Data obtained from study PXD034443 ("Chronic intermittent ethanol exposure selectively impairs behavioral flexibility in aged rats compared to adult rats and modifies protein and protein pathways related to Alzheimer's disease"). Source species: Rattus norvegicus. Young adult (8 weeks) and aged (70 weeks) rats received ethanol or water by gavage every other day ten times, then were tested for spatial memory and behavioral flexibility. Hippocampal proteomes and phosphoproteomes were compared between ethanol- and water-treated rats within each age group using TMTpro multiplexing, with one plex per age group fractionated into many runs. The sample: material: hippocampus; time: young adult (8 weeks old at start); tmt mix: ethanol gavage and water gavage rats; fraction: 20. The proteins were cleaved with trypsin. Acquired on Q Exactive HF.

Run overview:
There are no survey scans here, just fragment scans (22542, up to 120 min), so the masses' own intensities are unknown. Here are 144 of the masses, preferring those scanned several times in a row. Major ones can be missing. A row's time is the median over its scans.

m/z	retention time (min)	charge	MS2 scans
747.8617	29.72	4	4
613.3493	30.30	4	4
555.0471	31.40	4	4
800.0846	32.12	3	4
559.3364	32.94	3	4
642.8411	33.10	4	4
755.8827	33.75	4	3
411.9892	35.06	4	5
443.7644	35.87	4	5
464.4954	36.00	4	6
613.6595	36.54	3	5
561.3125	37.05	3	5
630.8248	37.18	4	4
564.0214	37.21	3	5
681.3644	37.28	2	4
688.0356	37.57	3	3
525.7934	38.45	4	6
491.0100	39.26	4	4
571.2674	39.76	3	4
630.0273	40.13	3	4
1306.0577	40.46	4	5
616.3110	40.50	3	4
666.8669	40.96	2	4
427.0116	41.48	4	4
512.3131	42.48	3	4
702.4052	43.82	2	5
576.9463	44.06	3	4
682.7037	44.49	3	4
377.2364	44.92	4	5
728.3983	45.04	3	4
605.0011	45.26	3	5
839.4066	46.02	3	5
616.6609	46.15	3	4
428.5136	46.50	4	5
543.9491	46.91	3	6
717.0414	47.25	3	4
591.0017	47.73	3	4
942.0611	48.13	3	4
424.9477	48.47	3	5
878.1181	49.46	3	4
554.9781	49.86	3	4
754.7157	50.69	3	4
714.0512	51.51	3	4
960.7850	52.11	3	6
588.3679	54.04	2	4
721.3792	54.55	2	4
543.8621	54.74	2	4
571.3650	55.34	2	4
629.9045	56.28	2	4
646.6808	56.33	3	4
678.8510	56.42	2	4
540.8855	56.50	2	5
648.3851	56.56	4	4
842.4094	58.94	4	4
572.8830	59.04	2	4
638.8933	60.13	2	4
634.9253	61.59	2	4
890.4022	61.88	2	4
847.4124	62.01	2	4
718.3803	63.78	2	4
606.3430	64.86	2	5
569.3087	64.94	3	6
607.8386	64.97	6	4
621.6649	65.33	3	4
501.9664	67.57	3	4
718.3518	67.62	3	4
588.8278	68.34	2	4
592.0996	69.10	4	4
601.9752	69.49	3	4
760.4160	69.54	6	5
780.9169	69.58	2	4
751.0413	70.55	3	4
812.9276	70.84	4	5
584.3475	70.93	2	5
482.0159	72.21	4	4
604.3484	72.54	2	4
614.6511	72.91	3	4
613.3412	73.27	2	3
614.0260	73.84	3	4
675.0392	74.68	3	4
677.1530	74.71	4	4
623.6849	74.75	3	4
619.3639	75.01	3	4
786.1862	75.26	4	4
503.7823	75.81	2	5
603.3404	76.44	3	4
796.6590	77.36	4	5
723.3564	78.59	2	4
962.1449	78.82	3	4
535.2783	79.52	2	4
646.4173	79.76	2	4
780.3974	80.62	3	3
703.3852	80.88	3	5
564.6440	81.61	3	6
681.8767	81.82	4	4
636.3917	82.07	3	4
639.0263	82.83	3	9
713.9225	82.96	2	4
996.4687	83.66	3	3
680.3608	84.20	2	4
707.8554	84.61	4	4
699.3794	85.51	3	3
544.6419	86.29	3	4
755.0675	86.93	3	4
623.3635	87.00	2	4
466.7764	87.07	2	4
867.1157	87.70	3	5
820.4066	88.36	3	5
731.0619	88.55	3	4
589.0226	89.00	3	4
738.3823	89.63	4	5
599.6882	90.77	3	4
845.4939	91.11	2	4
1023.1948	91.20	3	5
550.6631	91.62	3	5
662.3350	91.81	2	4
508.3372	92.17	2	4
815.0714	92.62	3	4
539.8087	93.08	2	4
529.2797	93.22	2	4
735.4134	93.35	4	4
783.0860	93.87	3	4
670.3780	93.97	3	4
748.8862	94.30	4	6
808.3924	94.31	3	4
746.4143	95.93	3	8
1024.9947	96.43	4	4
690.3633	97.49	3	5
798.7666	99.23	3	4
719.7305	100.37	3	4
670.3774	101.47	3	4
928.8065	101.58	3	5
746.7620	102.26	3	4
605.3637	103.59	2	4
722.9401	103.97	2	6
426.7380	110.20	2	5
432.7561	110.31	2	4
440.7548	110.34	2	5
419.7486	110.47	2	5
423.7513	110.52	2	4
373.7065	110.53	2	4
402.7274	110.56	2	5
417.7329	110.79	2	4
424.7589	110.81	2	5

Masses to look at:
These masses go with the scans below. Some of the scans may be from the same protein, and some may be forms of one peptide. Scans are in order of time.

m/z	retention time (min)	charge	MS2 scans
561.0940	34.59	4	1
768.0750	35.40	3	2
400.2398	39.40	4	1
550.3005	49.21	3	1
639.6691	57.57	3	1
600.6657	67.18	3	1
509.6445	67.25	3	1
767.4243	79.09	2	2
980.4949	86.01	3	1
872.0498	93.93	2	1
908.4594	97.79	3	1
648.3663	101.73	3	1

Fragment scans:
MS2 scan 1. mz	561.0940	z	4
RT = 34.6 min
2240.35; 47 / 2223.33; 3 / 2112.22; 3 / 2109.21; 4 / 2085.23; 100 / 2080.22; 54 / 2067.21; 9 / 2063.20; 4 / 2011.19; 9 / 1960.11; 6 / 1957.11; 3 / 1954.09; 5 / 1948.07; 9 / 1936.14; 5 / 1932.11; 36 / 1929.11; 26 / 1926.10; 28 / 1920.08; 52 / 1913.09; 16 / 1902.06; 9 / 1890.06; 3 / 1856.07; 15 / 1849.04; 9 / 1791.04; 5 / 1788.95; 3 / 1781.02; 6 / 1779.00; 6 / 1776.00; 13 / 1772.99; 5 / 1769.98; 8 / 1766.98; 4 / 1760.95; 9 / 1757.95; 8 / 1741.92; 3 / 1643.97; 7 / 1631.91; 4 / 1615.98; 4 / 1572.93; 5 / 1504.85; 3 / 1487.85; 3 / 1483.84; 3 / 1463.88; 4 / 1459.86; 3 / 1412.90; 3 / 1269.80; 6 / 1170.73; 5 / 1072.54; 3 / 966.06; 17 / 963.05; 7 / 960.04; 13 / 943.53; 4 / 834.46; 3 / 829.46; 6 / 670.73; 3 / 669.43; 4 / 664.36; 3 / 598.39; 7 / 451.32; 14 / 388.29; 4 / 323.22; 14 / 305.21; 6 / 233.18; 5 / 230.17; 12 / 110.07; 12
Candidate: [+304.2071]-K[+304.2071]K[+304.2071]NEC[+57.0215]AFK[+304.2071] 90%
From: Semaphorin-4A (Sema4a, A6J676)
Ion assignments: 451.32 y1+, 598.39 y2+, 669.43 y3+, 829.46 y4+, 1072.54 y6+, 1504.85 y7+, 1412.90 b4+, 1572.93 b5+, 1643.97 b6+, 1791.04 b7+, 1615.98 a6+, 305.21 tag ion

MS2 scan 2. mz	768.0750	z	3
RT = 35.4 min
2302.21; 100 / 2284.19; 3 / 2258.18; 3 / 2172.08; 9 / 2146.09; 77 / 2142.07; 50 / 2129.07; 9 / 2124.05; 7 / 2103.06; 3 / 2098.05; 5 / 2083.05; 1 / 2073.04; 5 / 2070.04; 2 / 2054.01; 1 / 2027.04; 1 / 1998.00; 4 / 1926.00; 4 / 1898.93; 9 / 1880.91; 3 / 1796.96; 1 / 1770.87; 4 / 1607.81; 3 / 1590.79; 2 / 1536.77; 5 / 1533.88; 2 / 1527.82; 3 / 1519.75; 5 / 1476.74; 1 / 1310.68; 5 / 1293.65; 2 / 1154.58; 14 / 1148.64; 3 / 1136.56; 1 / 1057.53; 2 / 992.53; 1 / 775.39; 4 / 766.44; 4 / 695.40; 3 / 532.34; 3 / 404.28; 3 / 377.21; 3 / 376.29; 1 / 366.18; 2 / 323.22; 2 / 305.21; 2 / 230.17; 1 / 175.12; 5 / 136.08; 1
Candidate: [+304.2071]-VQYAPERPGPQPTAETTR 99%
From: Beta-arrestin-1 (Arrb1, P29066)
Ion assignments: 175.12 y1+, 377.21 y3+, 775.39 y7+, 1057.53 y10+, 1154.58 y11+, 1310.68 y12+, 1536.77 y14+, 1607.81 y15+, 1770.87 y16+, 1898.93 y17+, 404.28 b1+, 532.34 b2+, 695.40 b3+, 766.44 b4+, 992.53 b6+, 1148.64 b7+, 1527.82 b11+, 1796.96 b14+, 1926.00 b15+, 2027.04 b16+, 1293.65 y12-NH3+, 1519.75 y14-NH3+, 1590.79 y15-NH3+, 1880.91 y17-H2O+, 376.29 a1+, 2302.21 precursor+, 136.08 imm(Y), 305.21 tag ion

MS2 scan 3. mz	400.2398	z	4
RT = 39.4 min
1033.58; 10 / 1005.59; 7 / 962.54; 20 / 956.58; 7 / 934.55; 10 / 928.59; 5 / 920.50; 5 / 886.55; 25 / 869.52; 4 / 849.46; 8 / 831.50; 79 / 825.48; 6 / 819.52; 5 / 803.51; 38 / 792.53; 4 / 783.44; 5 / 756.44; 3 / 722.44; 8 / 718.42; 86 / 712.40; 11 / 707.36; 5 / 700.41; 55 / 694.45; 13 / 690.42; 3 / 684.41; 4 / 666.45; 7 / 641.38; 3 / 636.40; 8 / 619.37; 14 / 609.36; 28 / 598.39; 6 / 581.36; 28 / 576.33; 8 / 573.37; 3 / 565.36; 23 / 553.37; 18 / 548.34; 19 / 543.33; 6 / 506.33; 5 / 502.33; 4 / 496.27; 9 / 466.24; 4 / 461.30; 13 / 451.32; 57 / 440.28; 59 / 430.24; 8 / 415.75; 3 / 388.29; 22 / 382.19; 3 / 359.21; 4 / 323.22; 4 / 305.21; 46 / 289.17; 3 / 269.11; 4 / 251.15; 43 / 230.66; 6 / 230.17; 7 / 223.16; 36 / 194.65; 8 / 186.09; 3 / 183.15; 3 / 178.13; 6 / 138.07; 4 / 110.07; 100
Candidate: [+304.2071]-HLYLMANK[+304.2071] 99%
From: Threonine synthase-like 1 (Thnsl1, E9PTK4)
Ion assignments: 451.32 y1+, 565.36 y2+, 636.40 y3+, 718.42 b3+, 831.50 b4+, 962.54 b5+, 1033.58 b6+, 548.34 y2-NH3+, 619.37 y3-NH3+, 700.41 b3-H2O+, 690.42 a3+, 803.51 a4+, 934.55 a5+, 1005.59 a6+, 186.09 int. AN, 110.07 imm(H), 305.21 tag ion

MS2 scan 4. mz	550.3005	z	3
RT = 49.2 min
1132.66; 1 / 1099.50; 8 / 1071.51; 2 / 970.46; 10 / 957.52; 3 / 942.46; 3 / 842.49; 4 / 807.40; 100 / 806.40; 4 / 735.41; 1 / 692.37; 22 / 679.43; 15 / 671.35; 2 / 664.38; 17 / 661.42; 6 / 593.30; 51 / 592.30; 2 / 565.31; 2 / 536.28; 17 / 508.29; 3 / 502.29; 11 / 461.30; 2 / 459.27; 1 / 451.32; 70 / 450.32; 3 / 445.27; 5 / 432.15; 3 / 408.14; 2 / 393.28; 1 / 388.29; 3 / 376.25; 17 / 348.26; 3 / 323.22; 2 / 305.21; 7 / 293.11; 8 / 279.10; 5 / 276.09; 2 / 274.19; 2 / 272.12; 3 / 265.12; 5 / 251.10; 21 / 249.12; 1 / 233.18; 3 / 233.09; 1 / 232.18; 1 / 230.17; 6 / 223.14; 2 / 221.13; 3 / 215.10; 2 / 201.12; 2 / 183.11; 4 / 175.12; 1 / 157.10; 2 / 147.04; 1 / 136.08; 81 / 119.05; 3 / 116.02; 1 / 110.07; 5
Candidate: [+304.2071]-AC[+57.0215]GVDYEVK[+304.2071] 99%
From: Beta-arrestin-1 (Arrb1, P29066)
Ion assignments: 451.32 y1+, 679.43 y3+, 842.49 y4+, 957.52 y5+, 376.25 b1+, 536.28 b2+, 593.30 b3+, 692.37 b4+, 807.40 b5+, 970.46 b6+, 1099.50 b7+, 661.42 y3-H2O+, 348.26 a1+, 508.29 a2+, 565.31 a3+, 664.38 a4+, 942.46 a6+, 1071.51 a7+, 157.10 int. GV, 215.10 int. VD, 251.10 int. DY-CO, 265.12 int. YE-CO, 272.12 int. GVD, 279.10 int. DY, 293.11 int. YE, 408.14 int. DYE, 432.15 int. C[+57.0215]GVD, 136.08 imm(Y), 305.21 tag ion

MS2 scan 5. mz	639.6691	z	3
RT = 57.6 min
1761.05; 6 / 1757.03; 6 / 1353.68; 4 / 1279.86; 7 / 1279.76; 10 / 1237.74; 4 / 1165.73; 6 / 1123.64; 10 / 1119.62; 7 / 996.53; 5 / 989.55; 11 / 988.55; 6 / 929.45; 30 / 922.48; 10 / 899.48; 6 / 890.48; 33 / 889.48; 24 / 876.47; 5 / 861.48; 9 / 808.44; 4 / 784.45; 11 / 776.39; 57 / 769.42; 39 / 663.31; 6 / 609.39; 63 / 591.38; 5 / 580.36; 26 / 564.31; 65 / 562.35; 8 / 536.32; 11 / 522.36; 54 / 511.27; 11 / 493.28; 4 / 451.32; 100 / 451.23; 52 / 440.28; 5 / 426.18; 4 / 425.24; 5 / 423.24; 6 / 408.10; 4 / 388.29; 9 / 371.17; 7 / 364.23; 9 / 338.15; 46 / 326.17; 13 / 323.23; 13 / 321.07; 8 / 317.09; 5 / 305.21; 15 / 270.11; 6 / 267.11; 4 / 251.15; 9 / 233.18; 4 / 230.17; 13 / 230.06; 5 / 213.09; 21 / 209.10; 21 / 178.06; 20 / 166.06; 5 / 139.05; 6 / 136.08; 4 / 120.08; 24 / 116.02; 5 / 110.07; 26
Candidate: AHEILPDLVC[+57.0215]C[+57.0215]SAK[+304.2071] 99%
From: T-complex protein 1 subunit theta (Cct8, D4ACB8)
Ion assignments: 451.32 y1+, 522.36 y2+, 609.39 y3+, 769.42 y4+, 929.45 y5+, 1353.68 y9+, 209.10 b2+, 338.15 b3+, 451.23 b4+, 564.31 b5+, 776.39 b7+, 889.48 b8+, 988.55 b9+, 591.38 y3-H2O+, 423.24 a4+, 536.32 a5+, 861.48 a8+, 213.09 int. PD, 267.11 int. HE, 321.07 int. C[+57.0215]C[+57.0215], 326.17 int. LPD, 408.10 int. C[+57.0215]C[+57.0215]S, 425.24 int. PDLV, 493.28 int. HEIL, 110.07 imm(H), 305.21 tag ion

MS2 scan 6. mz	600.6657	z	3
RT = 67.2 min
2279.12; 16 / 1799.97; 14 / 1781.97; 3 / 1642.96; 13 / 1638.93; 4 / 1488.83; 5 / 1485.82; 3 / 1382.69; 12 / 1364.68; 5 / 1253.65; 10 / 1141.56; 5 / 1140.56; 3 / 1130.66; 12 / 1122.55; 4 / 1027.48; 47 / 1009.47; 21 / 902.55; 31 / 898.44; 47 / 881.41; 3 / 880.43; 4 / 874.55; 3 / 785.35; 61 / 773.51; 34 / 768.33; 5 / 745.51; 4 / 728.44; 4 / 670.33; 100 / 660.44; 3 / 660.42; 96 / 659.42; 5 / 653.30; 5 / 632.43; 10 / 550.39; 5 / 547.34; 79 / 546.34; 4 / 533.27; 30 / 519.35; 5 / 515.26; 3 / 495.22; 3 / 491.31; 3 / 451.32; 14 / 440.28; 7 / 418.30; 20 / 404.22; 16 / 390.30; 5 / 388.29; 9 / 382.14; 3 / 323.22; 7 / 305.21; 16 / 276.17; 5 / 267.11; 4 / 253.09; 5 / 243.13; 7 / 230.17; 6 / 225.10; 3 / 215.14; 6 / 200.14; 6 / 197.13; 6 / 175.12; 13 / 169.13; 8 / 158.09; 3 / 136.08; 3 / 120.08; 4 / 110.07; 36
Candidate: [+304.2071]-LELLELDHEQTR 99%
From: Bicaudal D homolog 2 (Drosophila) (Bicd2, Q496Z1)
Ion assignments: 175.12 y1+, 276.17 y2+, 404.22 y3+, 533.27 y4+, 670.33 y5+, 785.35 y6+, 898.44 y7+, 1027.48 y8+, 1140.56 y9+, 1253.65 y10+, 1382.69 y11+, 418.30 b1+, 547.34 b2+, 660.42 b3+, 773.51 b4+, 902.55 b5+, 1130.66 b7+, 158.09 y1-NH3+, 515.26 y4-H2O+, 653.30 y5-NH3+, 768.33 y6-NH3+, 880.43 y7-H2O+, 881.41 y7-NH3+, 1009.47 y8-H2O+, 1122.55 y9-H2O+, 1364.68 y11-H2O+, 390.30 a1+, 519.35 a2+, 632.43 a3+, 745.51 a4+, 874.55 a5+, 1799.97 precursor+, 215.14 int. EL-CO, 225.10 int. DH-CO, 243.13 int. EL, 253.09 int. DH, 267.11 int. HE, 382.14 int. DHE, 495.22 int. ELDH, 110.07 imm(H), 305.21 tag ion

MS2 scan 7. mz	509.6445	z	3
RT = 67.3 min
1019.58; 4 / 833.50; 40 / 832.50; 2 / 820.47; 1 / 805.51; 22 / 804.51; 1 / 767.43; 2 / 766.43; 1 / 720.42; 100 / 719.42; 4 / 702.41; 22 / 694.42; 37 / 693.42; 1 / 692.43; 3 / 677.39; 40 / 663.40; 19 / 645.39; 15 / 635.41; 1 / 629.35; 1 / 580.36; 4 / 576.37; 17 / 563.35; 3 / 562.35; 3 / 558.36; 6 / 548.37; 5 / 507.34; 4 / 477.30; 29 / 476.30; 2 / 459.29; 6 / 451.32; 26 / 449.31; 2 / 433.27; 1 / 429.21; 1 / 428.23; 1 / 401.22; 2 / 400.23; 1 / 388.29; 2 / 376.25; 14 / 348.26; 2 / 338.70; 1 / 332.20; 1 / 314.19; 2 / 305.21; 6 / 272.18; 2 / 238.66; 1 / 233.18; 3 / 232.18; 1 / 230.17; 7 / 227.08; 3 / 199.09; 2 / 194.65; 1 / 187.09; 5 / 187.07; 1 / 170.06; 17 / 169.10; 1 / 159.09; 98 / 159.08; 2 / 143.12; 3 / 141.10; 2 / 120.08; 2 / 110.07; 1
Candidate: [+304.2071]-ATVSGLWGK[+304.2071] 99%
From: Hemoglobin subunit beta-2 (P11517) (or a close relative)
Ion assignments: 451.32 y1+, 694.42 y3+, 376.25 b1+, 477.30 b2+, 576.37 b3+, 663.40 b4+, 720.42 b5+, 833.50 b6+, 1019.58 b7+, 677.39 y3-NH3+, 459.29 b2-H2O+, 558.36 b3-H2O+, 645.39 b4-H2O+, 702.41 b5-H2O+, 348.26 a1+, 548.37 a3+, 635.41 a4+, 692.43 a5+, 805.51 a6+, 159.09 imm(W), 305.21 tag ion

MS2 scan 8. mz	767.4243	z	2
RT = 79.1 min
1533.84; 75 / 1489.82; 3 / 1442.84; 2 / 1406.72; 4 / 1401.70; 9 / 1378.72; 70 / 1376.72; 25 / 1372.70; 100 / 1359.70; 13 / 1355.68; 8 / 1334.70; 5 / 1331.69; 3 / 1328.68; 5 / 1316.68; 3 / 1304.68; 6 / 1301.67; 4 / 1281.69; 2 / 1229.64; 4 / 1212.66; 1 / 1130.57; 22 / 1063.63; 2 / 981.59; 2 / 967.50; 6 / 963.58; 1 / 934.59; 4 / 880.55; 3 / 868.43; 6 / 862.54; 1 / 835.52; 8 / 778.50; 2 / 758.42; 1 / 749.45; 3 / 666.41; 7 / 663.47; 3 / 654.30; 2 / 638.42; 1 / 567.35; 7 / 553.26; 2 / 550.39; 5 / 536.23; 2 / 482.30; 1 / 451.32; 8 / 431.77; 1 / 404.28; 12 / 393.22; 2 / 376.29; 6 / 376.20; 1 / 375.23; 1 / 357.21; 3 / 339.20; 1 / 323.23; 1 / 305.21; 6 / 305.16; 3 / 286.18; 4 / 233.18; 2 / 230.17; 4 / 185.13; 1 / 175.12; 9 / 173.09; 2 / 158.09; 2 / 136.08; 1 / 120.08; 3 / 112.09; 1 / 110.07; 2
Candidate: [+304.2071]-VYVTLTC[+57.0215]AFR 99%
From: Beta-arrestin-1 (Arrb1, P29066) (or a close relative)
Ion assignments: 175.12 y1+, 393.22 y3+, 553.26 y4+, 654.30 y5+, 868.43 y7+, 967.50 y8+, 1130.57 y9+, 404.28 b1+, 567.35 b2+, 666.41 b3+, 880.55 b5+, 981.59 b6+, 1212.66 b8+, 158.09 y1-NH3+, 305.16 y2-NH3+, 376.20 y3-NH3+, 536.23 y4-NH3+, 749.45 b4-H2O+, 862.54 b5-H2O+, 963.58 b6-H2O+, 376.29 a1+, 638.42 a3+, 758.42 precursor-H2O++, 1533.84 precursor+, 112.09 imm(R-NH3), 120.08 imm(F), 136.08 imm(Y), 305.21 tag ion

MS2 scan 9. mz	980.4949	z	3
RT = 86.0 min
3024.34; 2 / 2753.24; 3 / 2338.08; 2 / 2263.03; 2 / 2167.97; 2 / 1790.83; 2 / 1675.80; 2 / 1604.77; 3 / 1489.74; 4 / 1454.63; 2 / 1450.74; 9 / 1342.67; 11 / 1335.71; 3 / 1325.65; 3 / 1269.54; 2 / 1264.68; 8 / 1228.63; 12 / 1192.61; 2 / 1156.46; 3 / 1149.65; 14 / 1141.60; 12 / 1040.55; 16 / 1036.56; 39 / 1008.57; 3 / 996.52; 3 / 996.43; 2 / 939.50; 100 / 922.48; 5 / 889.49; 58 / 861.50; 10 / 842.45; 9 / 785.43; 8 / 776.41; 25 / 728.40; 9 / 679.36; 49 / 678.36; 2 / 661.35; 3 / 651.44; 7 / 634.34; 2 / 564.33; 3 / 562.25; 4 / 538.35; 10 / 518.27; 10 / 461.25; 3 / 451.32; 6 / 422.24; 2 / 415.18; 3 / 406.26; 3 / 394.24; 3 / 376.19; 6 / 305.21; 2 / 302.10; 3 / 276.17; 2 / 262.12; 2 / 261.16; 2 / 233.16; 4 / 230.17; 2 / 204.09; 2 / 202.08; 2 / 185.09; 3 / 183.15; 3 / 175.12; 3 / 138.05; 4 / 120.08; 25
Candidate: [+304.2071]-TGTDPIFIDADFNSTTPGGPIGGQTR 99%
From: Surfeit locus protein 1 (Surf4, A0A8L2UMZ7)
Ion assignments: 175.12 y1+, 276.17 y2+, 461.25 y4+, 518.27 y5+, 728.40 y7+, 785.43 y8+, 842.45 y9+, 939.50 y10+, 1040.55 y11+, 1141.60 y12+, 1228.63 y13+, 1342.67 y14+, 1489.74 y15+, 1604.77 y16+, 1675.80 y17+, 1790.83 y18+, 406.26 b1+, 564.33 b3+, 679.36 b4+, 776.41 b5+, 889.49 b6+, 1036.56 b7+, 1149.65 b8+, 1264.68 b9+, 1335.71 b10+, 1450.74 b11+, 922.48 y10-NH3+, 1325.65 y14-NH3+, 661.35 b4-H2O+, 861.50 a6+, 1008.57 a7+, 202.08 int. NS, 233.16 int. IF-CO, 261.16 int. IF, 262.12 int. FN, 302.10 int. DAD, 376.19 int. FID, 415.18 int. IDAD, 422.24 int. PGGPI, 120.08 imm(F), 305.21 tag ion

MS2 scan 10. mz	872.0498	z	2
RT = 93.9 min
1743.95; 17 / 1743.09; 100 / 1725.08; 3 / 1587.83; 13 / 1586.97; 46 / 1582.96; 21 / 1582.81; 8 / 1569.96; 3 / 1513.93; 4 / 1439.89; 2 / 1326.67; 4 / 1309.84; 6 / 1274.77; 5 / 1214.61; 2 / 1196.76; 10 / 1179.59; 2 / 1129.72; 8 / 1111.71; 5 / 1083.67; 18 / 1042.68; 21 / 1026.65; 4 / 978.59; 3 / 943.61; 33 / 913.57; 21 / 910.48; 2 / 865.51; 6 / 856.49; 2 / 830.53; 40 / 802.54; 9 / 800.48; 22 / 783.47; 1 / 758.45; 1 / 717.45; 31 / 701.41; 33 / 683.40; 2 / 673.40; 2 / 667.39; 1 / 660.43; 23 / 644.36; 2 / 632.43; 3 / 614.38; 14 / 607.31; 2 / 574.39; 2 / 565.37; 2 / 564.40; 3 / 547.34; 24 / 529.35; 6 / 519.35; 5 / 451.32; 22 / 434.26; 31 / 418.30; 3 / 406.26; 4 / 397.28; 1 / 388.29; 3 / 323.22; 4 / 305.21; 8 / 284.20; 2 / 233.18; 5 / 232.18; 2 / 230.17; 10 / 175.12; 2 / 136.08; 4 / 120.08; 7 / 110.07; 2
Candidate: [+304.2071]-EILGIIVSYK[+304.2071] 70% or [+304.2071]-ELLGILVSYK[+304.2071] 30%
From: Beta-arrestin-1 (Arrb1, P29066) (or a close relative)
Ion assignments under the best match: 451.32 y1+, 614.38 y2+, 701.41 y3+, 800.48 y4+, 913.57 y5+, 1026.65 y6+, 1083.67 y7+, 1196.76 y8+, 1309.84 y9+, 434.26 b1+, 547.34 b2+, 660.43 b3+, 717.45 b4+, 830.53 b5+, 943.61 b6+, 1042.68 b7+, 1129.72 b8+, 683.40 y3-H2O+, 1111.71 b8-H2O+, 1274.77 b9-H2O+, 406.26 a1+, 519.35 a2+, 632.43 a3+, 802.54 a5+, 1743.09 precursor+, 284.20 int. ILG, 397.28 int. ILGI, 136.08 imm(Y), 305.21 tag ion
Further peaks fit a co-eluting peptide: [+304.2071]-AVVQYLVEEGAEIDQTDK[+304.2071], charge 3, m/z 872.47; its peaks: 574.39 b3+, 667.39 y3+, 865.51 b5+, 910.48 y5+, 978.59 b6+

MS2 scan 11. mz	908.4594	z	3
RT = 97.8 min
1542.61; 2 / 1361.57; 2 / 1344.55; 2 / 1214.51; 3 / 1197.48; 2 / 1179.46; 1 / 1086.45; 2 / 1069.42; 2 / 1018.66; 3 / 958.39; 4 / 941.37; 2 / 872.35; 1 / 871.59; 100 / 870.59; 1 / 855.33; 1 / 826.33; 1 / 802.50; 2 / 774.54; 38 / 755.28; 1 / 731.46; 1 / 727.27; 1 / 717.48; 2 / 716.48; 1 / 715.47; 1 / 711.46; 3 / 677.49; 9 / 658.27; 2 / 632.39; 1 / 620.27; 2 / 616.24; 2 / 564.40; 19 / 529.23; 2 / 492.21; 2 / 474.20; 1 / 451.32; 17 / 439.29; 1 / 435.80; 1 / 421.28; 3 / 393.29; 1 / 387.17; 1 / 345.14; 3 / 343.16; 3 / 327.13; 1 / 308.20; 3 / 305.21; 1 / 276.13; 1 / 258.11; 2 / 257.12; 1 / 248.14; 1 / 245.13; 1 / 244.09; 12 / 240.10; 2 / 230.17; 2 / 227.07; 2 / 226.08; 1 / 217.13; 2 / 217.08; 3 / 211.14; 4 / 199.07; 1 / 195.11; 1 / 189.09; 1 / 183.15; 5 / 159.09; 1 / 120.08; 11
Candidate: DQVGEENWQQFSEQFPPLLK[+304.2071] 99%
From: Transportin 2 (Tnpo2, D3ZER6)
Ion assignments: 451.32 y1+, 564.40 y2+, 677.49 y3+, 774.54 y4+, 871.59 y5+, 1018.66 y6+, 244.09 b2+, 343.16 b3+, 529.23 b5+, 658.27 b6+, 958.39 b8+, 1086.45 b9+, 1214.51 b10+, 1361.57 b11+, 226.08 b2-H2O+, 227.07 b2-NH3+, 755.28 b7-NH3+, 941.37 b8-NH3+, 1069.42 b9-NH3+, 1197.48 b10-NH3+, 1344.55 b11-NH3+, 183.15 int. PL-CO, 189.09 int. SE-CO, 195.11 int. PP, 199.07 int. SE-H2O, 211.14 int. PL, 217.08 int. SE, 217.13 int. FP-CO, 240.10 int. EQ-H2O, 245.13 int. FP, 248.14 int. QF-CO, 257.12 int. QQ, 258.11 int. EQ, 276.13 int. QF, 308.20 int. PPL, 327.13 int. SEQ-H2O, 345.14 int. SEQ, 421.28 int. PPLL, 492.21 int. QFSE, 120.08 imm(F), 159.09 imm(W), 305.21 tag ion

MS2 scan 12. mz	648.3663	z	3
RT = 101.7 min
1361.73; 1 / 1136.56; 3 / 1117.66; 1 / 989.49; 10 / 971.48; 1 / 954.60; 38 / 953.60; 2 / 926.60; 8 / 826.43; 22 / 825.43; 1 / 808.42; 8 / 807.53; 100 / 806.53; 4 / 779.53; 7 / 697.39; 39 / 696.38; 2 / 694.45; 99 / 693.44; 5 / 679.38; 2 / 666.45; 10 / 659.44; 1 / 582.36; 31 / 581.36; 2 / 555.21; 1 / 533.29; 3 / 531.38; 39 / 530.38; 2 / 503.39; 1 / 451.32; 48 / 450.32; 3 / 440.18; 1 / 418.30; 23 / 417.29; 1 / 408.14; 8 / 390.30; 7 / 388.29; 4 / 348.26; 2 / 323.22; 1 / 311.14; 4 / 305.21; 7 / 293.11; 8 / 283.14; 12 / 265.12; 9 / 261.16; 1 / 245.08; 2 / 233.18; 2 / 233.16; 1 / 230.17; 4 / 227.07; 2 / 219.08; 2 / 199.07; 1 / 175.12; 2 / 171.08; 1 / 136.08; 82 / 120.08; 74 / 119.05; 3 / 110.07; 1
Candidate: [+304.2071]-ILYLFYEDMK[+304.2071] 99%
From: Sulfotransferase 1 family member D1 (Sult1d1, G3V9R3) (or a close relative)
Ion assignments: 451.32 y1+, 582.36 y2+, 697.39 y3+, 826.43 y4+, 989.49 y5+, 1136.56 y6+, 418.30 b1+, 531.38 b2+, 694.45 b3+, 807.53 b4+, 954.60 b5+, 1117.66 b6+, 1361.73 b8+, 679.38 y3-H2O+, 808.42 y4-H2O+, 971.48 y5-H2O+, 390.30 a1+, 503.39 a2+, 666.45 a3+, 779.53 a4+, 926.60 a5+, 227.07 int. ED-H2O, 233.16 int. LF-CO, 245.08 int. ED, 261.16 int. LF, 265.12 int. YE-CO, 283.14 int. FY-CO, 293.11 int. YE, 311.14 int. FY, 408.14 int. YED, 440.18 int. FYE, 555.21 int. FYED, 120.08 imm(F), 136.08 imm(Y), 305.21 tag ion

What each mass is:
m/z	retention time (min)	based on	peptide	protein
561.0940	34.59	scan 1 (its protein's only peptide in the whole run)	[+304.2071]-K[+304.2071]K[+304.2071]NEC[+57.0215]AFK[+304.2071]	Sema4a (rests on one peptide)
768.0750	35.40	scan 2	[+304.2071]-VQYAPERPGPQPTAETTR	Arrb1
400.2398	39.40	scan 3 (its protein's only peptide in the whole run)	[+304.2071]-HLYLMANK[+304.2071]	Thnsl1 (rests on one peptide)
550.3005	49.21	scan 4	[+304.2071]-AC[+57.0215]GVDYEVK[+304.2071]	Arrb1
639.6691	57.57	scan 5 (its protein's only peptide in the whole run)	AHEILPDLVC[+57.0215]C[+57.0215]SAK[+304.2071]	Cct8 (rests on one peptide)
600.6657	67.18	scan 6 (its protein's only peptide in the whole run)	[+304.2071]-LELLELDHEQTR	Bicd2 (rests on one peptide)
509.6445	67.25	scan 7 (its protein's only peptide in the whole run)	[+304.2071]-ATVSGLWGK[+304.2071]	Hemoglobin subunit beta-2 (P11517) (or a close relative) (rests on one peptide)
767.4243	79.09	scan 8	[+304.2071]-VYVTLTC[+57.0215]AFR	Arrb1 (or a close relative)
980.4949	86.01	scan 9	[+304.2071]-TGTDPIFIDADFNSTTPGGPIGGQTR	Surf4
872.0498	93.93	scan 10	[+304.2071]-EILGIIVSYK[+304.2071] (I or L uncertain)	Arrb1 (or a close relative)
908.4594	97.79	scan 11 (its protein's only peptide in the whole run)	DQVGEENWQQFSEQFPPLLK[+304.2071]	Tnpo2 (rests on one peptide)
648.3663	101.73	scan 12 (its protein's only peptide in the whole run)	[+304.2071]-ILYLFYEDMK[+304.2071]	Sult1d1 (or a close relative) (rests on one peptide)

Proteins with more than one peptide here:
- Scans 2, 4, 8 and 10: 4 peptides of Beta-arrestin-1 (Arrb1, P29066). These scans cover residues 53-62, 139-147, 171-188 and 313-322 of its 418 residues. 2 of the peptides could also come from a close relative.